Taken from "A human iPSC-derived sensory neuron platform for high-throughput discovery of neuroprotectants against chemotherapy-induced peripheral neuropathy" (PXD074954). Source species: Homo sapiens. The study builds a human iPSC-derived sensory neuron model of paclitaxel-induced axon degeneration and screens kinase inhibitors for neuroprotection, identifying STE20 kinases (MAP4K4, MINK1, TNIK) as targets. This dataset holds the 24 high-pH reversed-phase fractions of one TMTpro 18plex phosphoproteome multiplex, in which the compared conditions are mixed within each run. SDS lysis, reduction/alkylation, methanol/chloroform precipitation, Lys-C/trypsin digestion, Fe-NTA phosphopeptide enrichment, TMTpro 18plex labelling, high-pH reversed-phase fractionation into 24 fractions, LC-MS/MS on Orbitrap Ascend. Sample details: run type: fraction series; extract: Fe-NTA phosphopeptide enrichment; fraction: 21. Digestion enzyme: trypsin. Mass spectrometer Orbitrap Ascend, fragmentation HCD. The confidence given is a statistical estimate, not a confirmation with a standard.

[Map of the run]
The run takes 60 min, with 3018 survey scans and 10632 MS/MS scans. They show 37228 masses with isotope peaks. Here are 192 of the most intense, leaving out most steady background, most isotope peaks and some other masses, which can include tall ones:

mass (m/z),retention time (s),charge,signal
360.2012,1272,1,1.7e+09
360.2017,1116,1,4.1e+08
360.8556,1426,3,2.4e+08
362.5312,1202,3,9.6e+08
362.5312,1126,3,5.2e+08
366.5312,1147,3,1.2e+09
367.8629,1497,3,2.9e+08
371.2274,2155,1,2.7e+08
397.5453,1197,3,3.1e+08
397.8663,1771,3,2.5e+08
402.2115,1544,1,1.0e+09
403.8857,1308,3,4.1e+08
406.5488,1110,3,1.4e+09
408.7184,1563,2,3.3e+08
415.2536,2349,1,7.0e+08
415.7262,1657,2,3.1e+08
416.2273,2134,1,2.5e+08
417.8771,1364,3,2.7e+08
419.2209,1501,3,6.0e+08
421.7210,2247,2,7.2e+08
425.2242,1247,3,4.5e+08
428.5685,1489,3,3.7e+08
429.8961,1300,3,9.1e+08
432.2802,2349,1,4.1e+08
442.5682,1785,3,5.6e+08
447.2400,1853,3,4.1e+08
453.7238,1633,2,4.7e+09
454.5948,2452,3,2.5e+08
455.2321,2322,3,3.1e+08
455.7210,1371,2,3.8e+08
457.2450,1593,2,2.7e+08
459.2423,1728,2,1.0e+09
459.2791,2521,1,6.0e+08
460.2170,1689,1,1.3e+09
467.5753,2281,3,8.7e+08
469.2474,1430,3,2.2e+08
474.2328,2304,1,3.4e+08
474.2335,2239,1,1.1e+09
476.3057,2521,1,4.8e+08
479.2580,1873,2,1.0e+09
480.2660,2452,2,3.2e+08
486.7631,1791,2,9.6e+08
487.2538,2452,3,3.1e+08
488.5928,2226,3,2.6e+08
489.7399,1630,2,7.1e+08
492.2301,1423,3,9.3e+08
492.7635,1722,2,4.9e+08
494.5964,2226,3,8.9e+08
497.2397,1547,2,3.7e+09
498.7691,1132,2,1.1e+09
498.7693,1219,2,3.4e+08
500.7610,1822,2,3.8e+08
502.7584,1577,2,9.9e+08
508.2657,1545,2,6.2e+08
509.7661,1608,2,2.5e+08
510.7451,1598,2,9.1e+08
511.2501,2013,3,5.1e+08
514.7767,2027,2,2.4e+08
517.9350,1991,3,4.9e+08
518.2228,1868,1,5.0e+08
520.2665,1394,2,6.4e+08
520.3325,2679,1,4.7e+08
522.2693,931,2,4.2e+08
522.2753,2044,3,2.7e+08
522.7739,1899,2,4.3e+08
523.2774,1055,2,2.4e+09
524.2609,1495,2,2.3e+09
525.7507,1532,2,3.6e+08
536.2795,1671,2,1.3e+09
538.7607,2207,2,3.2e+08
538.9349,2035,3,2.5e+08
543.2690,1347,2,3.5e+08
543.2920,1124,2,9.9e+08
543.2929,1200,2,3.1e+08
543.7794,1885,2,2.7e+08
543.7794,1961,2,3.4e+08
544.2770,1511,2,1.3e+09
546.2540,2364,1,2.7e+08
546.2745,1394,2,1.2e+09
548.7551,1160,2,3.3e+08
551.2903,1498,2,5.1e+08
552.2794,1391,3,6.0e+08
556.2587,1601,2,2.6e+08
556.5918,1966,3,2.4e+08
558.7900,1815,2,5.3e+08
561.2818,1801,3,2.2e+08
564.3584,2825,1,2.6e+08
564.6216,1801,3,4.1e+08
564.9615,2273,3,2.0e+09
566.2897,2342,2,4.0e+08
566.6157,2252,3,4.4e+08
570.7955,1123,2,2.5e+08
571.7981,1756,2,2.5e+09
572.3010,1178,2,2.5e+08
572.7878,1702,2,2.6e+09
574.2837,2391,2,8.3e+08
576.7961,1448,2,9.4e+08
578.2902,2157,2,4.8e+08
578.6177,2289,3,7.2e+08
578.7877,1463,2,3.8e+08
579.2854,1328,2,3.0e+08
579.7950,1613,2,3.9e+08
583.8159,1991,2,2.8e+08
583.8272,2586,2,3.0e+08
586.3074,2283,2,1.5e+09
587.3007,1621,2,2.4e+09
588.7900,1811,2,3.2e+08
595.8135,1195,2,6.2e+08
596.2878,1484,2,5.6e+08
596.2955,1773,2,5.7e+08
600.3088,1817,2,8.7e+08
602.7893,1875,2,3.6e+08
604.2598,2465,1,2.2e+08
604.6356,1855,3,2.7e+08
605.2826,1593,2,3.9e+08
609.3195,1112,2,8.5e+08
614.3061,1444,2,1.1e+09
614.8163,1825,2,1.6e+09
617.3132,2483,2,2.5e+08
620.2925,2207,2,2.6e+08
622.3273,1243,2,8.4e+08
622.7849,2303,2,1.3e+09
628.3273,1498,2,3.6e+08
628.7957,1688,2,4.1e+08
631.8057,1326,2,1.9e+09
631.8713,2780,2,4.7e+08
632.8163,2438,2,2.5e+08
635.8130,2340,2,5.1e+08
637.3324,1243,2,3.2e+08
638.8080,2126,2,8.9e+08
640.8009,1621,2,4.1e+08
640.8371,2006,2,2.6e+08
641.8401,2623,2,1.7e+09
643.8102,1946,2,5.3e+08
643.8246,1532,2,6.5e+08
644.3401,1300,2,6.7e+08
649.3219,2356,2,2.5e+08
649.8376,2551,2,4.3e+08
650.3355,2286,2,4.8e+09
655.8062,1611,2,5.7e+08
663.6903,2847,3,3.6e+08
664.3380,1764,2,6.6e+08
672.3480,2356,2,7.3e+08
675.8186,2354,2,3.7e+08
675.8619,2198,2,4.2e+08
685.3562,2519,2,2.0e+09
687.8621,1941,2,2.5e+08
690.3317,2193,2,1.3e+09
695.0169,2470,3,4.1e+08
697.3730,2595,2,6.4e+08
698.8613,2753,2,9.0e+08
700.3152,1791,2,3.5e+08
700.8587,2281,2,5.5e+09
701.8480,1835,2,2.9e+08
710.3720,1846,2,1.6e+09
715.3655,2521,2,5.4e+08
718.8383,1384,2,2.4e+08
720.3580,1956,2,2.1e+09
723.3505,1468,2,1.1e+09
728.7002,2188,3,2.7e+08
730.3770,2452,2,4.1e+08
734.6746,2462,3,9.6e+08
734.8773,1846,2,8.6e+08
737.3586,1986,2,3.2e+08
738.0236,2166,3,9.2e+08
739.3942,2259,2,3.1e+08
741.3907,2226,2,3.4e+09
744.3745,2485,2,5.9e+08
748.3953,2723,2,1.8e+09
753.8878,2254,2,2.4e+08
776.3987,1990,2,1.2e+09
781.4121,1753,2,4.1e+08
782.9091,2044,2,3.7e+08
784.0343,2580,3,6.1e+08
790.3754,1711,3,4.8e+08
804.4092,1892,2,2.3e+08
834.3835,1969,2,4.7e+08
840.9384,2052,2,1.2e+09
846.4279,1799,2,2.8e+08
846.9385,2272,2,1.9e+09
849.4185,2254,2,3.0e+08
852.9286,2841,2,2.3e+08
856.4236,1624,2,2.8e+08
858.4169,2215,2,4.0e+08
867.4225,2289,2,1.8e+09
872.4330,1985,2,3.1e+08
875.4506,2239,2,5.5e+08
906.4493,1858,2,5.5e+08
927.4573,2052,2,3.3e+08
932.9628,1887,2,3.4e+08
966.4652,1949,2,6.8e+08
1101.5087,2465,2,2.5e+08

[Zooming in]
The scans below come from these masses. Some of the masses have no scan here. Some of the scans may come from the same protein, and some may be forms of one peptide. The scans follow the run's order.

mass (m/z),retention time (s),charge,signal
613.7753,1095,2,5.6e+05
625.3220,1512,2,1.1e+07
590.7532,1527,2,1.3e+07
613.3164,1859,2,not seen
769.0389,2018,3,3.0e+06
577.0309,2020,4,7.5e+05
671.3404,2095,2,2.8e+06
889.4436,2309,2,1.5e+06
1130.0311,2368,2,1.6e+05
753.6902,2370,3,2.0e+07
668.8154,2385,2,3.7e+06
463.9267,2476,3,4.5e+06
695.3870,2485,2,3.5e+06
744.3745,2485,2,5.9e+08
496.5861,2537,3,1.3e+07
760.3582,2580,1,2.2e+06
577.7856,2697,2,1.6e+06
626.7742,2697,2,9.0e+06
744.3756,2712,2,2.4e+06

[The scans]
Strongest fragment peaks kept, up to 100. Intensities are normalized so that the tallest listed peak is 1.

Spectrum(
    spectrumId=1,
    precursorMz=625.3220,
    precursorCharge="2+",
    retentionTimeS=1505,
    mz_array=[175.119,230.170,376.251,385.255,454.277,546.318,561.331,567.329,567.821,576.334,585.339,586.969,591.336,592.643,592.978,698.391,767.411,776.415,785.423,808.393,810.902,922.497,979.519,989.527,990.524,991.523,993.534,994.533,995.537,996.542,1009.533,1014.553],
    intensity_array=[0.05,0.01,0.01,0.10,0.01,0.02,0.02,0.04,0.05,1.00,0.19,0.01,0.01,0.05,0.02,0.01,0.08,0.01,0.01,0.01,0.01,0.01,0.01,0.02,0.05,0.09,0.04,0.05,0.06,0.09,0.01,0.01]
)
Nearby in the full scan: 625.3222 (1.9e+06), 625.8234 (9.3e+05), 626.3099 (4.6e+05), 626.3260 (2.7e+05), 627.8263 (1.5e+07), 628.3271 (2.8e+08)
Ions assigned: 175.12 y1; 385.26 y3; 376.25 b1; 561.33 b3; 698.39 b4; 454.28 y4-H3PO4; 591.34 y5-H3PO4; 776.42 y7-H3PO4; 767.41 b5-H3PO4; 576.33 precursor-H3PO4++
Best match: (tmtpro)-AGQHS(ph)PLR
Posterior probability: 99%

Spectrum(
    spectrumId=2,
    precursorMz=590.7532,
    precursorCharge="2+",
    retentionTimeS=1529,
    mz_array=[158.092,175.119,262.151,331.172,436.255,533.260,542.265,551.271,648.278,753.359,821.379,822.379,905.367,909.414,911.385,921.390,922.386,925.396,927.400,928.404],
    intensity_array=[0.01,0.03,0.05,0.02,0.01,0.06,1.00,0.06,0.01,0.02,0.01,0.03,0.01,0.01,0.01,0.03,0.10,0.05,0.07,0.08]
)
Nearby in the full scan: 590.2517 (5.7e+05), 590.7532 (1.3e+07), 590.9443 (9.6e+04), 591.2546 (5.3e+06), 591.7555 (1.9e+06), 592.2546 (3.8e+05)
Ions assigned: 175.12 y1; 262.15 y2; 436.26 b1; 158.09 y1-NH3; 331.17 y3-H3PO4; 821.38 b6-H3PO4
Best match: (tmtpro)-MGSGDS(ph)SR
Posterior probability: 75%
Close rivals: (tmtpro)-MGS(ph)GDSSR 15%
Localization is not certain.

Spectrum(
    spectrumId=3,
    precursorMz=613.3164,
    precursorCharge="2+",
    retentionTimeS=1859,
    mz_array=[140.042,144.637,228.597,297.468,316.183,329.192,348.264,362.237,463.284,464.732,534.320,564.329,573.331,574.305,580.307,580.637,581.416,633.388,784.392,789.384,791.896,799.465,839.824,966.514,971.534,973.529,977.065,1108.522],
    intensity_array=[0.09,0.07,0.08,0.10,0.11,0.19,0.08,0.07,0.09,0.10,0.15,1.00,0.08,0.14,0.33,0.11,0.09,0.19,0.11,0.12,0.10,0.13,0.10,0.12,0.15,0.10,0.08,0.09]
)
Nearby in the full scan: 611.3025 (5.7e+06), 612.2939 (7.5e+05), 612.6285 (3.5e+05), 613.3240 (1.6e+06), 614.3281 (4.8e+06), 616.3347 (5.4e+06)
Ions assigned: no ion series assigned
Best match: no peptide assigned

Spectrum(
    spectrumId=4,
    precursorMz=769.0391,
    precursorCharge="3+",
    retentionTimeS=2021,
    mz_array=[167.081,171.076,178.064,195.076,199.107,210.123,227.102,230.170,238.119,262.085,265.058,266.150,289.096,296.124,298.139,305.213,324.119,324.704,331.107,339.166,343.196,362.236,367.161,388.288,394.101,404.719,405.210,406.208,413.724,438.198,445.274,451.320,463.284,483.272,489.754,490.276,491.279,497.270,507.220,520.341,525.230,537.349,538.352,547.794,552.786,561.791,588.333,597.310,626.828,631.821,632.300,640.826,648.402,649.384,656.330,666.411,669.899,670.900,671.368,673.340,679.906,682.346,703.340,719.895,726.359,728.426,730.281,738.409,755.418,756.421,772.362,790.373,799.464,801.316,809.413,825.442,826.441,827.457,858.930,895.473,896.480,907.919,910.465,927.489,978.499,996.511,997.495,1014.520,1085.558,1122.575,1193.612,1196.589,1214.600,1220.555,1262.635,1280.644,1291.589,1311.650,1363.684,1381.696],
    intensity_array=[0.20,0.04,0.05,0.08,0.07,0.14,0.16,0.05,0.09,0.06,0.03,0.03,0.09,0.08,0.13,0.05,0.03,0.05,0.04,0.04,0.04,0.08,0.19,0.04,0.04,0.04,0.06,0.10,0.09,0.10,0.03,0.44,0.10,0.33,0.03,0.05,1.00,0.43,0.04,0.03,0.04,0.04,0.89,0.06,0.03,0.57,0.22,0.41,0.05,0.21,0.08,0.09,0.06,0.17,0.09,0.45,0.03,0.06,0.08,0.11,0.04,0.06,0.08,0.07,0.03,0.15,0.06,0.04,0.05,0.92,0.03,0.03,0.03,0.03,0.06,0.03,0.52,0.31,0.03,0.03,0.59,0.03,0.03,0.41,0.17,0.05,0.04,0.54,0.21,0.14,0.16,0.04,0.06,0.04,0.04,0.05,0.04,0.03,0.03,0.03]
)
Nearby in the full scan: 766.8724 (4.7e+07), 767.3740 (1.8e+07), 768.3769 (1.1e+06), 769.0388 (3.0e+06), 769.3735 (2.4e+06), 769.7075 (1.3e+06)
Ions assigned: 451.32 y1; 538.35 y2; 666.41 y3; 826.44 y4; 413.72 y4++; 927.49 y5; 1014.52 y6; 1085.56 y7; 1214.60 y8; 1311.65 y9; 656.33 y9++; 907.92 y14++; 362.24 b1; 491.28 b2; 588.33 b3; 756.42 b5; 827.46 b6; 1220.56 b9; 1291.59 b10; 520.34 y2-H2O; 648.40 y3-H2O; 649.38 y3-NH3; 324.70 y3-H2O++; 809.41 y4-NH3; 404.72 y4-H2O++; 405.21 y4-NH3++; 910.47 y5-NH3; 996.51 y6-H2O; 997.50 y6-NH3; 1196.59 y8-H2O; 726.36 y11-H3PO4++; 858.93 y14-H3PO4++; 738.41 b5-H2O; 896.48 b7-H3PO4; 1122.58 b9-H3PO4; 1193.61 b10-H3PO4; 1280.64 b11-H3PO4; 1381.70 b12-H3PO4; 463.28 a2; 728.43 a5; 799.46 a6; 199.11 int. EP-CO; 227.10 int. EP; 262.09 int. TC(cam); 265.06 int. S(ph)P; 266.15 int. PPA; 289.10 int. C(cam)Q; 298.14 int. PEA; 394.10 int. S(ph)PE; 305.21 tag ion
Best match: (tmtpro)-GEPPAAS(ph)PEASTC(cam)QSK(tmtpro)
Posterior probability: 99%

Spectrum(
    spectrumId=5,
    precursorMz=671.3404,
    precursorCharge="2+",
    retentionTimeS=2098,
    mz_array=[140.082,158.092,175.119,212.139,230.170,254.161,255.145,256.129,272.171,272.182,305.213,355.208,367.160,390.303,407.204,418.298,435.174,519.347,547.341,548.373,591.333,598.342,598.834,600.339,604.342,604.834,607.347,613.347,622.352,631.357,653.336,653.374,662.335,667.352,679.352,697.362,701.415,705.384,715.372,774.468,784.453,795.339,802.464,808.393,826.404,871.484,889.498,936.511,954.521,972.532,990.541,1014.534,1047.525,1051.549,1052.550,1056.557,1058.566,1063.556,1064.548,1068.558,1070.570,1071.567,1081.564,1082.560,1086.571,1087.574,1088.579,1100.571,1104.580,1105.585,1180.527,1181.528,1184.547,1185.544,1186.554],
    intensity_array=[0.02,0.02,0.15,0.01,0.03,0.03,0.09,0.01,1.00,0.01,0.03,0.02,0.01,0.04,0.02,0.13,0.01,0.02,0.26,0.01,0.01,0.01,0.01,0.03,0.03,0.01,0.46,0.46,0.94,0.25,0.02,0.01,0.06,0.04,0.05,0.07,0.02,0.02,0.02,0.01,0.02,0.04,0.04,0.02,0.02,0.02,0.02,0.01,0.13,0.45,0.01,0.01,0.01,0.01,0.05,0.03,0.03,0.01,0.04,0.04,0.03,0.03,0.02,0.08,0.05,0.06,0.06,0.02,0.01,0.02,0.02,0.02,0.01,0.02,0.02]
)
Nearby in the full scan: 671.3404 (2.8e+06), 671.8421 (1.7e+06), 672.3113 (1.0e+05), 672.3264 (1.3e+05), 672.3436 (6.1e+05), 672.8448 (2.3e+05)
Ions assigned: 175.12 y1; 272.17 y2; 795.34 y7; 418.30 b1; 547.34 b2; 701.42 b4; 802.46 b5; 889.50 b6; 158.09 y1-NH3; 254.16 y2-H2O; 255.15 y2-NH3; 355.21 y3-H3PO4; 435.17 y3-H2O; 697.36 y7-H3PO4; 826.40 y8-H3PO4; 784.45 b5-H2O; 871.48 b6-H2O; 972.53 b7-H3PO4; 390.30 a1; 519.35 a2; 774.47 a5; 622.35 precursor-H3PO4++; 662.34 precursor-H2O++; 256.13 int. PGT; 305.21 tag ion
Best match: (tmtpro)-IEPGTST(ph)PR
Posterior probability: 99%

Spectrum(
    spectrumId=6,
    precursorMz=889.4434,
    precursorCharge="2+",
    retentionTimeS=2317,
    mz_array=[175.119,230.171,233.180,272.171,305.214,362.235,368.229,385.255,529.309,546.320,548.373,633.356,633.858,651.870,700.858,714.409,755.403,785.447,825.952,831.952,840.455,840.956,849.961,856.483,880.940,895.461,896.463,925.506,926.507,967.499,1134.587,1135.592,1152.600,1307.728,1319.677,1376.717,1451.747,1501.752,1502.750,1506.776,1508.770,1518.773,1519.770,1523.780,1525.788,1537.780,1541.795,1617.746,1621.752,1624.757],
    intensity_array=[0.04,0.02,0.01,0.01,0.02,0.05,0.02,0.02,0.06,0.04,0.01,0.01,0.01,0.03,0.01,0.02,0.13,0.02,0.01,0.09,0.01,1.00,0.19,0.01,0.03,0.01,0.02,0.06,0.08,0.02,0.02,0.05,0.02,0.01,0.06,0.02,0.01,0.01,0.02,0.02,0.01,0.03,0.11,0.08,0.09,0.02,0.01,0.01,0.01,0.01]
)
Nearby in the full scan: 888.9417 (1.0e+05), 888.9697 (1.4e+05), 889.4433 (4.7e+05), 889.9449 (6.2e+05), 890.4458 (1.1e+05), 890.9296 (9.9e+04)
Ions assigned: 175.12 y1; 385.26 y3; 529.31 y5; 755.40 y7; 362.24 b1; 546.32 b3; 714.41 b5; 785.45 b6; 856.48 b7; 368.23 y3-NH3; 895.46 y9-H3PO4; 1134.59 y12-H3PO4; 925.51 b8-H3PO4; 840.46 precursor-H3PO4++; 305.21 tag ion; 896.46 y9-H3PO4 isotope
Best match: (tmtpro)-GPSPAAAS(ph)PEGSPLR
Posterior probability: 99%

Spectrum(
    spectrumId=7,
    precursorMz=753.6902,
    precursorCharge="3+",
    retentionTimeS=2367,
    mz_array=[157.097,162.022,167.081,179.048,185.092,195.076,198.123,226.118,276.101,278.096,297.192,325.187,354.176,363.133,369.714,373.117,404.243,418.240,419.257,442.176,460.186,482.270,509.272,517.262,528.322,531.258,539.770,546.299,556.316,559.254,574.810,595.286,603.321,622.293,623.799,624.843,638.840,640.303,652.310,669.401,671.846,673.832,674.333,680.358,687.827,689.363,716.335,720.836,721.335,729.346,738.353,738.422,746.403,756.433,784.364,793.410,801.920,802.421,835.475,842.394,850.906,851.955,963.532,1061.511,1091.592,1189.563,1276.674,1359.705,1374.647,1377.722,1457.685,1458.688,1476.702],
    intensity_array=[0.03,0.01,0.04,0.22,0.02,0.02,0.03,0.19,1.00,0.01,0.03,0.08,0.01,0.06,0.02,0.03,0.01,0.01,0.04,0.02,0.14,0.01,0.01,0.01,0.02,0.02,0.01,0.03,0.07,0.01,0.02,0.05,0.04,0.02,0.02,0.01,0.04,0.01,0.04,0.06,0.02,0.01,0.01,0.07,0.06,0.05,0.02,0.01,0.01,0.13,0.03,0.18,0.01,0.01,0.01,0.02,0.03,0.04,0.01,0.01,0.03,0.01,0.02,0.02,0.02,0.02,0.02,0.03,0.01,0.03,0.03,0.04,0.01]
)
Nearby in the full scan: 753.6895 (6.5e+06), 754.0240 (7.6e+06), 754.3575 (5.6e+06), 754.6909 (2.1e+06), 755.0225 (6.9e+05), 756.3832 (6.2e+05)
Ions assigned: 179.05 y1; 276.10 y2; 363.13 y3; 460.19 y4; 559.25 y5; 784.36 y7; 419.26 b1; 556.32 b2; 669.40 b3; 1061.51 b6; 531.26 b6++; 1189.56 b7; 595.29 b7++; 623.80 b8++; 652.31 b9++; 1374.65 b10; 687.83 b10++; 738.35 b11++; 850.91 b13++; 442.18 y4-H2O; 738.42 b4-H3PO4; 369.71 b4-H3PO4++; 835.48 b5-H3PO4; 418.24 b5-H3PO4++; 963.53 b6-H3PO4; 482.27 b6-H3PO4++; 1091.59 b7-H3PO4; 546.30 b7-H3PO4++; 574.81 b8-H3PO4++; 603.32 b9-H3PO4++; 1276.67 b10-H3PO4; 638.84 b10-H3PO4++; 1377.72 b11-H3PO4; 1457.69 b11-H2O; 689.36 b11-H3PO4++; 729.35 b11-H2O++; 801.92 b13-H3PO4++; 842.39 b13-NH3++; 528.32 a2; 157.10 int. PS-CO; 167.08 int. PS-H2O; 185.09 int. PS; 198.12 int. PQ-CO; 226.12 int. PQ; 325.19 int. PQV; 354.18 int. PQQ; 509.27 int. PQVPS; 802.42 b13-H3PO4++ isotope; 1458.69 b11-H2O isotope
Best match: (tmtpro)-NHLS(ph)PQQGGATPQVPSPC(cam)
Posterior probability: 99%

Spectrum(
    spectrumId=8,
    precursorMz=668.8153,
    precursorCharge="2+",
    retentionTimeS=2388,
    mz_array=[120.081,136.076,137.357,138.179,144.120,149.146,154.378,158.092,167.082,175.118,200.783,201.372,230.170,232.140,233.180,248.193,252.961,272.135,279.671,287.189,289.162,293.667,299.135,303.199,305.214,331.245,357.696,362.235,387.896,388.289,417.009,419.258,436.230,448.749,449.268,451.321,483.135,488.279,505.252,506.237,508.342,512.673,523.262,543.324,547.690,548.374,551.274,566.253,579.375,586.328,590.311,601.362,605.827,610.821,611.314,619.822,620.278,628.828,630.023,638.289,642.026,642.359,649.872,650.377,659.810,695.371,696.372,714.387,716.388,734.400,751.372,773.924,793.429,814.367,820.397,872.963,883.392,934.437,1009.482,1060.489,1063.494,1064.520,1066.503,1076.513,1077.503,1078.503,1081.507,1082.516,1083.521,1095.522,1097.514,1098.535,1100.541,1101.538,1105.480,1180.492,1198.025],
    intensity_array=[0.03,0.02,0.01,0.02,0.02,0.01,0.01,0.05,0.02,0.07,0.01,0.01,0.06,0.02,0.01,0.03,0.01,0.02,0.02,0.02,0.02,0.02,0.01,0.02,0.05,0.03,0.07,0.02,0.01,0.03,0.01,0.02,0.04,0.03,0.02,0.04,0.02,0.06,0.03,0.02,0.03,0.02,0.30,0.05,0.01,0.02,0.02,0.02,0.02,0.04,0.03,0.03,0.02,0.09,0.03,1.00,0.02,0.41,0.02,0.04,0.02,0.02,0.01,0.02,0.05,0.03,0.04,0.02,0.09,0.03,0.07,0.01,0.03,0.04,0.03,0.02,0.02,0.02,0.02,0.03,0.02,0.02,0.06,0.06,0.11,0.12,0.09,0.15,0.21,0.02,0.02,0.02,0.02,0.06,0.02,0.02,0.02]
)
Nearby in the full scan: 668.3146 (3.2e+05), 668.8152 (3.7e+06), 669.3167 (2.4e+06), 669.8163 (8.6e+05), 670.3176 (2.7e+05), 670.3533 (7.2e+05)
Ions assigned: 175.12 y1; 232.14 y2; 289.16 y3; 436.23 y4; 523.26 y5; 638.29 y6; 751.37 y7; 419.26 b1; 814.37 b4; 1105.48 b7; 158.09 y1-NH3; 272.14 y3-NH3; 505.25 y5-H2O; 506.24 y5-NH3; 620.28 y6-H2O; 820.40 y8-H3PO4; 488.28 b2-H3PO4; 601.36 b3-H3PO4; 716.39 b4-H3PO4; 883.39 b5-H2O; 619.82 precursor-H3PO4++; 659.81 precursor-H2O++; 120.08 immonium F; 305.21 tag ion
Best match: (tmtpro)-NS(ph)LDSFGGR
Posterior probability: 99%

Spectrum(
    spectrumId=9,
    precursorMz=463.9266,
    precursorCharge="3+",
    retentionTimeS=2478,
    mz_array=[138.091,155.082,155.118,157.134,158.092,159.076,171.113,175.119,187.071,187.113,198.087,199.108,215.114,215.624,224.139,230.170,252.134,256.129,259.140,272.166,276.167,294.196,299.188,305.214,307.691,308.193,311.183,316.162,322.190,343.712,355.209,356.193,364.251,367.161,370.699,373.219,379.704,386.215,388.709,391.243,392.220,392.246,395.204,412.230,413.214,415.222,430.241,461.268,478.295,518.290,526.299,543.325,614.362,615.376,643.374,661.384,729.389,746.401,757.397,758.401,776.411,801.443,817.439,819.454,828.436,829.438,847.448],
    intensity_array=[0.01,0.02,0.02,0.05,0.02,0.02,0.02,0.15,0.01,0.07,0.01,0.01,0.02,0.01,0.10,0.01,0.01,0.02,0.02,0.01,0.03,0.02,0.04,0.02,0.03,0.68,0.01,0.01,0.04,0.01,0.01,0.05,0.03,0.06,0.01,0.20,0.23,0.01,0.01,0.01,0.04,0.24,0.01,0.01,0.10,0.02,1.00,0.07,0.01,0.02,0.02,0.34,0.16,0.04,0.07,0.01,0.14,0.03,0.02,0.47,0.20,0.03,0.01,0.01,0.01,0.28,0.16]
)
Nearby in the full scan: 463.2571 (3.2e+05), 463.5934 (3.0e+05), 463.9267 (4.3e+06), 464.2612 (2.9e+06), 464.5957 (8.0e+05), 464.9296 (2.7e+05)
Ions assigned: 175.12 y1; 276.17 y2; 373.22 y3; 187.11 y3++; 430.24 y4; 215.62 y4++; 543.33 y5; 272.17 y5++; 614.36 y6; 729.39 y7; 392.25 b1; 461.27 b2; 661.38 b4; 776.41 b5; 847.45 b6; 158.09 y1-NH3; 259.14 y2-NH3; 355.21 y3-H2O; 356.19 y3-NH3; 412.23 y4-H2O; 413.21 y4-NH3; 526.30 y5-NH3; 643.37 b4-H2O; 758.40 b5-H2O; 829.44 b6-H2O; 364.25 a1; 819.45 a6; 155.08 int. GP; 159.08 int. DA-CO; 171.11 int. LG; 187.07 int. DA; 199.11 int. PT; 256.13 int. GPT; 305.21 tag ion
Best match: (tmtpro)-SS(-h2o)SLDALGPTR
Posterior probability: 55%
Close rivals: (tmtpro)-SSS(-h2o)LDALGPTR 35%
Localization is not certain.

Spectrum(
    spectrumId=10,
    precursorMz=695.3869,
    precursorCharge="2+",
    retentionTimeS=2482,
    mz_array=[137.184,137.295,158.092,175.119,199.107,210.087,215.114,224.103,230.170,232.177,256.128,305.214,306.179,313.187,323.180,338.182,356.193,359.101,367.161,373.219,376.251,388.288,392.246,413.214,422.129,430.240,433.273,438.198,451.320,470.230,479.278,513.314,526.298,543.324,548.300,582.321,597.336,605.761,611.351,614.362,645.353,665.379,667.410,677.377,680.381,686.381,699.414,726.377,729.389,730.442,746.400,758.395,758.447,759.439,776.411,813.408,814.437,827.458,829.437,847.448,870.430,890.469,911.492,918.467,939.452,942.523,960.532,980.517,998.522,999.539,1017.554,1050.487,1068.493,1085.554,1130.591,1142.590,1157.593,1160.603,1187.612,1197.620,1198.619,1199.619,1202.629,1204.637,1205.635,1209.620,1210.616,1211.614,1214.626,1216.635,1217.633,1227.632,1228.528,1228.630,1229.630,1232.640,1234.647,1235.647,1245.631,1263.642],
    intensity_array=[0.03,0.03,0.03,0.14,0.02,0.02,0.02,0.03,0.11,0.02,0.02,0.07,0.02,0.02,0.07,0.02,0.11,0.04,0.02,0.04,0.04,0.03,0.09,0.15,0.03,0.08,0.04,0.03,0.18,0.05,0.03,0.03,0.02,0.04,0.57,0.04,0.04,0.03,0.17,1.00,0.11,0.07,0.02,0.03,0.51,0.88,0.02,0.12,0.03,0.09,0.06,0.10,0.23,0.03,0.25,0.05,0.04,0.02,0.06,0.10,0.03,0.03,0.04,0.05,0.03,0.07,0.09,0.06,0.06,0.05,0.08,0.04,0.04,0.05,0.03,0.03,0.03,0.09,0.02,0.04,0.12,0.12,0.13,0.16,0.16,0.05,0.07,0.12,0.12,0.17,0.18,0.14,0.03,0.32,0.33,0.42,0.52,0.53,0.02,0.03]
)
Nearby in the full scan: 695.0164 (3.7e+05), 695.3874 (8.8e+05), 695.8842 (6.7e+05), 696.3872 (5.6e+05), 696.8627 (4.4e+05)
Ions assigned: 175.12 y1; 373.22 y3; 430.24 y4; 543.32 y5; 614.36 y6; 729.39 y7; 911.49 y9; 998.52 y10; 392.25 b1; 479.28 b2; 548.30 b3; 776.41 b5; 847.45 b6; 960.53 b7; 1017.55 b8; 158.09 y1-NH3; 356.19 y3-NH3; 413.21 y4-NH3; 526.30 y5-NH3; 597.34 y6-NH3; 980.52 y10-H2O; 758.40 b5-H2O; 829.44 b6-H2O; 942.52 b7-H2O; 999.54 b8-H2O; 686.38 precursor-H2O++; 256.13 int. GPT; 305.21 tag ion
Best match: (tmtpro)-SSS(-h2o)LDALGPTR
Posterior probability: 85%

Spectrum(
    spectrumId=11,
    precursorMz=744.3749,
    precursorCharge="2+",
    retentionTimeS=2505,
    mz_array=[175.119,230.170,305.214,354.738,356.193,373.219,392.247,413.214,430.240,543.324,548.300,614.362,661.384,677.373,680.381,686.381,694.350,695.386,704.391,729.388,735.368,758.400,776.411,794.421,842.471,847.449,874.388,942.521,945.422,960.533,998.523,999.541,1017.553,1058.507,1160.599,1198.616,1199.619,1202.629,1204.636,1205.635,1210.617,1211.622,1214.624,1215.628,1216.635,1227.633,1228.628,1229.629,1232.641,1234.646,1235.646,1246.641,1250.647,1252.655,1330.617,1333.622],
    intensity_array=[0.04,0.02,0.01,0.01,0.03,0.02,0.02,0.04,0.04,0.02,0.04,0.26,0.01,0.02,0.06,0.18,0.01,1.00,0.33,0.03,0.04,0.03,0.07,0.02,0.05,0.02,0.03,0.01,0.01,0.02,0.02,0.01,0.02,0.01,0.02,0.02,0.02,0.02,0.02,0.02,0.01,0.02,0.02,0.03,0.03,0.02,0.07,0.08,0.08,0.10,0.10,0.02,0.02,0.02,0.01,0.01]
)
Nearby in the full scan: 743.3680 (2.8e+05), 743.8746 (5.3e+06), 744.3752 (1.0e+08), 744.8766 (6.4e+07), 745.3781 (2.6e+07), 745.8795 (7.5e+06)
Relative to scan 10, this peptide measures about 97.98 Da heavier. The peaks in common include scan 10's b1, y1, y3, y4, y5, y6 and y7. Shifted by that mass: that scan's b5 to 874.39, b6 to 945.42, b7 to 1058.51.
Ions assigned: 175.12 y1; 373.22 y3; 430.24 y4; 543.32 y5; 614.36 y6; 729.39 y7; 842.47 y8; 392.25 b1; 874.39 b5; 945.42 b6; 1058.51 b7; 356.19 y3-NH3; 413.21 y4-NH3; 998.52 y10-H3PO4; 548.30 b3-H3PO4; 661.38 b4-H3PO4; 776.41 b5-H3PO4; 847.45 b6-H3PO4; 960.53 b7-H3PO4; 1017.55 b8-H3PO4; 695.39 precursor-H3PO4++; 735.37 precursor-H2O++; 305.21 tag ion
Best match: (tmtpro)-SSS(ph)LDALGPTR
Posterior probability: 60%
Close rivals: (tmtpro)-SS(ph)SLDALGPTR 40%
Localization is not certain.

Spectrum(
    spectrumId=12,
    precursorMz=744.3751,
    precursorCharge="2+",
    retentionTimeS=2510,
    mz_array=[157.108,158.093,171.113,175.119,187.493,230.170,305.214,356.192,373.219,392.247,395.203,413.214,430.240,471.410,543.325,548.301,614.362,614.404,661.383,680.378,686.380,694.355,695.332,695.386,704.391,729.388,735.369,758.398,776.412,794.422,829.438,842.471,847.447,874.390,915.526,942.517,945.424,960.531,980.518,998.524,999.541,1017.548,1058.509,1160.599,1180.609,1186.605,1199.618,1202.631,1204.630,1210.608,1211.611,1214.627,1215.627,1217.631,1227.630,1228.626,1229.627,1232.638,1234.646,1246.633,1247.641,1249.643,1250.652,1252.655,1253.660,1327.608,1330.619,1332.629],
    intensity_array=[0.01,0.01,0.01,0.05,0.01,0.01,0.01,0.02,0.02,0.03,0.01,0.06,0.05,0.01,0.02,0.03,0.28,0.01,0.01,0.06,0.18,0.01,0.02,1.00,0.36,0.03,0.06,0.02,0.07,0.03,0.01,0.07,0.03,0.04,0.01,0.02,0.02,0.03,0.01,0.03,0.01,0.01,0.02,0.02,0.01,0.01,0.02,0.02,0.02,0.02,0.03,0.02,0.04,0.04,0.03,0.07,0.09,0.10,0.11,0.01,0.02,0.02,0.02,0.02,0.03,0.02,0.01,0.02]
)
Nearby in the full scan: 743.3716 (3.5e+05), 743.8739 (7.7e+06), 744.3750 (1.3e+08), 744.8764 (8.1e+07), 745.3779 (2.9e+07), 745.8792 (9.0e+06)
Compared with scan 10, this peptide measures about 97.98 Da heavier. The peaks in common include that scan's b1, y1, y3, y4, y5, y6 and y7. Moved by the same mass: that scan's b5 to 874.39, b6 to 945.42, b7 to 1058.51.
Ions assigned: 175.12 y1; 373.22 y3; 430.24 y4; 543.33 y5; 614.36 y6; 729.39 y7; 842.47 y8; 392.25 b1; 874.39 b5; 945.42 b6; 1058.51 b7; 157.11 y1-H2O; 158.09 y1-NH3; 356.19 y3-NH3; 413.21 y4-NH3; 998.52 y10-H3PO4; 548.30 b3-H3PO4; 661.38 b4-H3PO4; 776.41 b5-H3PO4; 847.45 b6-H3PO4; 960.53 b7-H3PO4; 1017.55 b8-H3PO4; 695.39 precursor-H3PO4++; 735.37 precursor-H2O++; 171.11 int. LG; 305.21 tag ion
Best match: (tmtpro)-SSS(ph)LDALGPTR
Posterior probability: 60%
Close rivals: (tmtpro)-SS(ph)SLDALGPTR 35%
Localization is not certain.

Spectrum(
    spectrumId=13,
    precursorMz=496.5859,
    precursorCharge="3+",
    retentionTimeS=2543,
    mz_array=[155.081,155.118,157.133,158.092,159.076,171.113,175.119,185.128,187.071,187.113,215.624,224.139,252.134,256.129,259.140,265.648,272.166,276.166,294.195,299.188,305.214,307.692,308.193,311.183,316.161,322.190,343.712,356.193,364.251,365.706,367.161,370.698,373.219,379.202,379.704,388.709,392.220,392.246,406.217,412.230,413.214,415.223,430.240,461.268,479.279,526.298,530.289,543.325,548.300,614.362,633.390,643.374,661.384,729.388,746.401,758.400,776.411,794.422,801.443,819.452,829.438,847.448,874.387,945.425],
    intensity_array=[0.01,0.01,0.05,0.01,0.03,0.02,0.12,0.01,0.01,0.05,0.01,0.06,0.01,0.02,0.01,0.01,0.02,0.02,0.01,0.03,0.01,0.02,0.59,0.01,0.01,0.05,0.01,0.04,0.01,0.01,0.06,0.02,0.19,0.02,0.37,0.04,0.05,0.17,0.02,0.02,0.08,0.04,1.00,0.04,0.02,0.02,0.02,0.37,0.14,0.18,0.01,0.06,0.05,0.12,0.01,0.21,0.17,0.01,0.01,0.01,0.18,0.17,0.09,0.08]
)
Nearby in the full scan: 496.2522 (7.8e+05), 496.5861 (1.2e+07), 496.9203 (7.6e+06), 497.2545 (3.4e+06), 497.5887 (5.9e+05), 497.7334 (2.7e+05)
Against scan 10, this peptide measures about 97.98 Da heavier. Recurring here: scan 10's b1, b2, y1, y3, y4, y5, y6 and y7. Shifted by that mass: that scan's b5 to 874.39, b6 to 945.43.
Ions assigned: 175.12 y1; 276.17 y2; 373.22 y3; 187.11 y3++; 430.24 y4; 215.62 y4++; 543.33 y5; 272.17 y5++; 614.36 y6; 729.39 y7; 392.25 b1; 479.28 b2; 874.39 b5; 945.43 b6; 158.09 y1-NH3; 259.14 y2-NH3; 356.19 y3-NH3; 412.23 y4-H2O; 413.21 y4-NH3; 526.30 y5-NH3; 461.27 b2-H2O; 548.30 b3-H3PO4; 661.38 b4-H3PO4; 776.41 b5-H3PO4; 847.45 b6-H3PO4; 364.25 a1; 155.08 int. GP; 157.13 int. AL-CO; 159.08 int. DA-CO; 171.11 int. LG; 185.13 int. AL; 187.07 int. DA; 256.13 int. GPT; 305.21 tag ion
Best match: (tmtpro)-SSS(ph)LDALGPTR
Posterior probability: 95%
Close rivals: (tmtpro)-SS(ph)SLDALGPTR 5%
Localization is not certain.

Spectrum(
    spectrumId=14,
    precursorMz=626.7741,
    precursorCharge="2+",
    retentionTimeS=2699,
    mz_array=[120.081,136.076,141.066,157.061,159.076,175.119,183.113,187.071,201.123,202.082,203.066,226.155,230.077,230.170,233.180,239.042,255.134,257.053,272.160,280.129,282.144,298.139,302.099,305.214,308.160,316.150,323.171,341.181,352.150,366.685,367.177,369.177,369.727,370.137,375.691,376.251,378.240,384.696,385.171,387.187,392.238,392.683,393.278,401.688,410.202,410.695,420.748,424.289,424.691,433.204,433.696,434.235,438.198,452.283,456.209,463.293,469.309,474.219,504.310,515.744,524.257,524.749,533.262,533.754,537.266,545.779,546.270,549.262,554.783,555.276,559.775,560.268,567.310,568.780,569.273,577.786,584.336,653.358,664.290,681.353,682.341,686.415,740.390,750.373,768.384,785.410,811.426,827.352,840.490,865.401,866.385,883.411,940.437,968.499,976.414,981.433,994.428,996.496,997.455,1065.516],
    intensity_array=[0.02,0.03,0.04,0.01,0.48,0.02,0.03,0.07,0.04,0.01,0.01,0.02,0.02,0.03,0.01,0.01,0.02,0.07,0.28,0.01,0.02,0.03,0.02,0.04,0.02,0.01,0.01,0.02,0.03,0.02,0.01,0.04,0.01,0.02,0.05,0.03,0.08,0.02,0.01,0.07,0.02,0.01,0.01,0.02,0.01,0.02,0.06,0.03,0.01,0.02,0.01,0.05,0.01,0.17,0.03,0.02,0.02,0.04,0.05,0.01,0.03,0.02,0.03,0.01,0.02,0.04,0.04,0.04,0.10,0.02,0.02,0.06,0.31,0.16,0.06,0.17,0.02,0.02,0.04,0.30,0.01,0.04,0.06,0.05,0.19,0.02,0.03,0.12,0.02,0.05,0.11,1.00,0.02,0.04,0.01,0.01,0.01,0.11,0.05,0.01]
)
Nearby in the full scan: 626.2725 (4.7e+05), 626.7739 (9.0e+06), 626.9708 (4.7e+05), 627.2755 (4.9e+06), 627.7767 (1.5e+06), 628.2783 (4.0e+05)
Ions assigned: 257.05 y2; 370.14 y3; 452.28 b1; 567.31 b2; 681.35 b3; 768.38 b4; 883.41 b5; 996.50 b6; 159.08 y2-H3PO4; 239.04 y2-H2O; 272.16 y3-H3PO4; 387.19 y4-H3PO4; 474.22 y5-H3PO4; 750.37 b4-H2O; 865.40 b5-H2O; 866.39 b5-NH3; 1065.52 b7-H3PO4; 424.29 a1; 653.36 a3; 740.39 a4; 968.50 a6; 577.79 precursor-H3PO4++; 202.08 int. NS; 203.07 int. SD; 230.08 int. DN; 298.14 int. SDL-H2O; 316.15 int. SDL; 120.08 immonium F; 305.21 tag ion
Best match: (tmtpro)-FDNSDLS(ph)A
Posterior probability: 99%

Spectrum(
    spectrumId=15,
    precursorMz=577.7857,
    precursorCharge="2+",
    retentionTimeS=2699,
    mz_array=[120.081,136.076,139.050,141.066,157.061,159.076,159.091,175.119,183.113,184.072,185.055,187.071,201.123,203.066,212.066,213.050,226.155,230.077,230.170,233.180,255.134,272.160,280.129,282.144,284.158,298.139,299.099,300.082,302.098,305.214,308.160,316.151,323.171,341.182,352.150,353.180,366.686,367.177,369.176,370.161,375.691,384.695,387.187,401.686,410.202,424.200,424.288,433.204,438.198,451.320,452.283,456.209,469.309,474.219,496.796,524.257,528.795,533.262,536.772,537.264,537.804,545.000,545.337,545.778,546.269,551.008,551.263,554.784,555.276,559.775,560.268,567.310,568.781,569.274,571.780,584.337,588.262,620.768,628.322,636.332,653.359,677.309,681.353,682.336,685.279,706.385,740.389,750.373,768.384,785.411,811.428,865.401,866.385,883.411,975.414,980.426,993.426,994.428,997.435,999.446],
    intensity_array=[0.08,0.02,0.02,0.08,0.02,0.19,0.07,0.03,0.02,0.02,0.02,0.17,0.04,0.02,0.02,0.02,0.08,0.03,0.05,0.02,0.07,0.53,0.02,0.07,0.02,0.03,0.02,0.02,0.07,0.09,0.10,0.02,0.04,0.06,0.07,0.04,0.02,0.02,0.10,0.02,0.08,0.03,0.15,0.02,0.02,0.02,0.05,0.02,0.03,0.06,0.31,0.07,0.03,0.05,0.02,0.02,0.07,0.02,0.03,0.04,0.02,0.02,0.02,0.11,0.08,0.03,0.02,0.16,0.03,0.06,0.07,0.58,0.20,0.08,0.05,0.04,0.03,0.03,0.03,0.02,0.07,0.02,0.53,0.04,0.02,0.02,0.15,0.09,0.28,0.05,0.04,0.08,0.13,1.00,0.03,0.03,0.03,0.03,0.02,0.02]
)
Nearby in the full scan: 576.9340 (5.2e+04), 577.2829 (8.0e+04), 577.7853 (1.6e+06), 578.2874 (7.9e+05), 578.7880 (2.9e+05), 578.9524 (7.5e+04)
Compared with scan 14, the neutral mass is about 97.98 Da lighter. The peaks in common include scan 14's b1, b2, b3, b4 and b5. Shifted by that mass: that scan's y2 to 159.08, y3 to 272.16.
Ions assigned: 159.08 y2; 272.16 y3; 387.19 y4; 474.22 y5; 588.26 y6; 452.28 b1; 567.31 b2; 681.35 b3; 768.38 b4; 883.41 b5; 141.07 y2-H2O; 369.18 y4-H2O; 456.21 y5-H2O; 685.28 y7-H2O; 750.37 b4-H2O; 865.40 b5-H2O; 866.39 b5-NH3; 424.29 a1; 653.36 a3; 740.39 a4; 568.78 precursor-H2O++; 569.27 precursor-NH3++; 183.11 int. LS(-h2o); 185.06 int. SD-H2O; 203.07 int. SD; 230.08 int. DN; 280.13 int. DLS(-h2o)-H2O; 298.14 int. DLS(-h2o); 316.15 int. SDL; 120.08 immonium F; 305.21 tag ion
Best match: (tmtpro)-FDNSDLS(-h2o)A
Posterior probability: 90%

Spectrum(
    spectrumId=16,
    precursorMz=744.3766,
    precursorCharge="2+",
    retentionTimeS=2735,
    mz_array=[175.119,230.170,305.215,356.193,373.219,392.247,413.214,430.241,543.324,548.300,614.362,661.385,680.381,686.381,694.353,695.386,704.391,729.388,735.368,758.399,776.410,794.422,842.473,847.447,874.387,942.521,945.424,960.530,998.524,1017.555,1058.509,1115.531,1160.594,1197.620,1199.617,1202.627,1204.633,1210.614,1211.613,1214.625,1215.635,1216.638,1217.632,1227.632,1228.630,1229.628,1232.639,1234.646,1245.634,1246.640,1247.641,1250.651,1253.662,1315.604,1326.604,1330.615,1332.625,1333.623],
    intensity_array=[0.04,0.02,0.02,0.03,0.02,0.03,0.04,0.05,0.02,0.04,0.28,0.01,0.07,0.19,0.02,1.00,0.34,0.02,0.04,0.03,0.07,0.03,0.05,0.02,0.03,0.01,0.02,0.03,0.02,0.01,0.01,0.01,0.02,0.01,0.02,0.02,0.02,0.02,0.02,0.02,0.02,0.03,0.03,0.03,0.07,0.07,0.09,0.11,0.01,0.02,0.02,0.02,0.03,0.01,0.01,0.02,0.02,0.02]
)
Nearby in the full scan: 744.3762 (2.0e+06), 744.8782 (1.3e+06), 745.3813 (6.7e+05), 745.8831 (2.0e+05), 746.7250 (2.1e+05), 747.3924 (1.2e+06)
The same neutral mass as scan 13, in a different charge state, but 3 min later. Shared peaks include scan 13's b5, b6, y1, y3, y4, y5, y6 and y7.
Ions assigned: 175.12 y1; 373.22 y3; 430.24 y4; 543.32 y5; 614.36 y6; 729.39 y7; 842.47 y8; 392.25 b1; 874.39 b5; 945.42 b6; 1058.51 b7; 1115.53 b8; 356.19 y3-NH3; 413.21 y4-NH3; 998.52 y10-H3PO4; 548.30 b3-H3PO4; 661.39 b4-H3PO4; 776.41 b5-H3PO4; 847.45 b6-H3PO4; 960.53 b7-H3PO4; 1017.56 b8-H3PO4; 695.39 precursor-H3PO4++; 735.37 precursor-H2O++; 305.22 tag ion
Best match: (tmtpro)-SSS(ph)LDALGPTR
Posterior probability: 60%
Close rivals: (tmtpro)-SS(ph)SLDALGPTR 40%
Localization is not certain.

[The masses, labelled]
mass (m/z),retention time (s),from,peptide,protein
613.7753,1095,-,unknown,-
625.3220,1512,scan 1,(tmtpro)-AGQHS(ph)PLR,SENP3
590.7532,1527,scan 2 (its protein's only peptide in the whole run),(tmtpro)-MGSGDS(ph)SR (site uncertain),PHF10 (rests on one peptide)
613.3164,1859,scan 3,unknown,-
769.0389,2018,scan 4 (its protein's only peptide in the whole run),(tmtpro)-GEPPAAS(ph)PEASTC(cam)QSK(tmtpro),SETX (rests on one peptide)
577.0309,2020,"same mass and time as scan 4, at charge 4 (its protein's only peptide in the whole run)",(tmtpro)-GEPPAAS(ph)PEASTC(cam)QSK(tmtpro),SETX (rests on one peptide)
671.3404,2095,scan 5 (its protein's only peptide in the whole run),(tmtpro)-IEPGTST(ph)PR,RALGPS2 (rests on one peptide)
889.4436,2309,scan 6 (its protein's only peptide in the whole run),(tmtpro)-GPSPAAAS(ph)PEGSPLR,GMIP (rests on one peptide)
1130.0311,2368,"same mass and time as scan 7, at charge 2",(tmtpro)-NHLS(ph)PQQGGATPQVPSPC(cam),SENP3
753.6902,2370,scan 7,(tmtpro)-NHLS(ph)PQQGGATPQVPSPC(cam),SENP3
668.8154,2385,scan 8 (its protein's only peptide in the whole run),(tmtpro)-NS(ph)LDSFGGR,ZNF326 (rests on one peptide)
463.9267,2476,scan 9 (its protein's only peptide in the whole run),(tmtpro)-SS(-h2o)SLDALGPTR (site uncertain),C1orf198 (rests on one peptide)
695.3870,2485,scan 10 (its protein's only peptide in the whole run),(tmtpro)-SSS(-h2o)LDALGPTR,C1orf198 (rests on one peptide)
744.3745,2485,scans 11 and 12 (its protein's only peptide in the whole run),(tmtpro)-SSS(ph)LDALGPTR (site uncertain),C1orf198 (rests on one peptide)
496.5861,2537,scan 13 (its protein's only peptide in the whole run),(tmtpro)-SSS(ph)LDALGPTR (site uncertain),C1orf198 (rests on one peptide)
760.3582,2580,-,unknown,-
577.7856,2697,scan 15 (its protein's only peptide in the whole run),(tmtpro)-FDNSDLS(-h2o)A,PUF60 (rests on one peptide)
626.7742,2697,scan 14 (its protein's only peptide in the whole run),(tmtpro)-FDNSDLS(ph)A,PUF60 (rests on one peptide)
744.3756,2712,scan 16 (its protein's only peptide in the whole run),(tmtpro)-SSS(ph)LDALGPTR (site uncertain),C1orf198 (rests on one peptide)

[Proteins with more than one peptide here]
- Scans 1 and 7: 2 peptides of Sentrin-specific protease 3 (SENP3, Q9H4L4). These scans cover residues 166-183 and 303-310 of its 574 residues.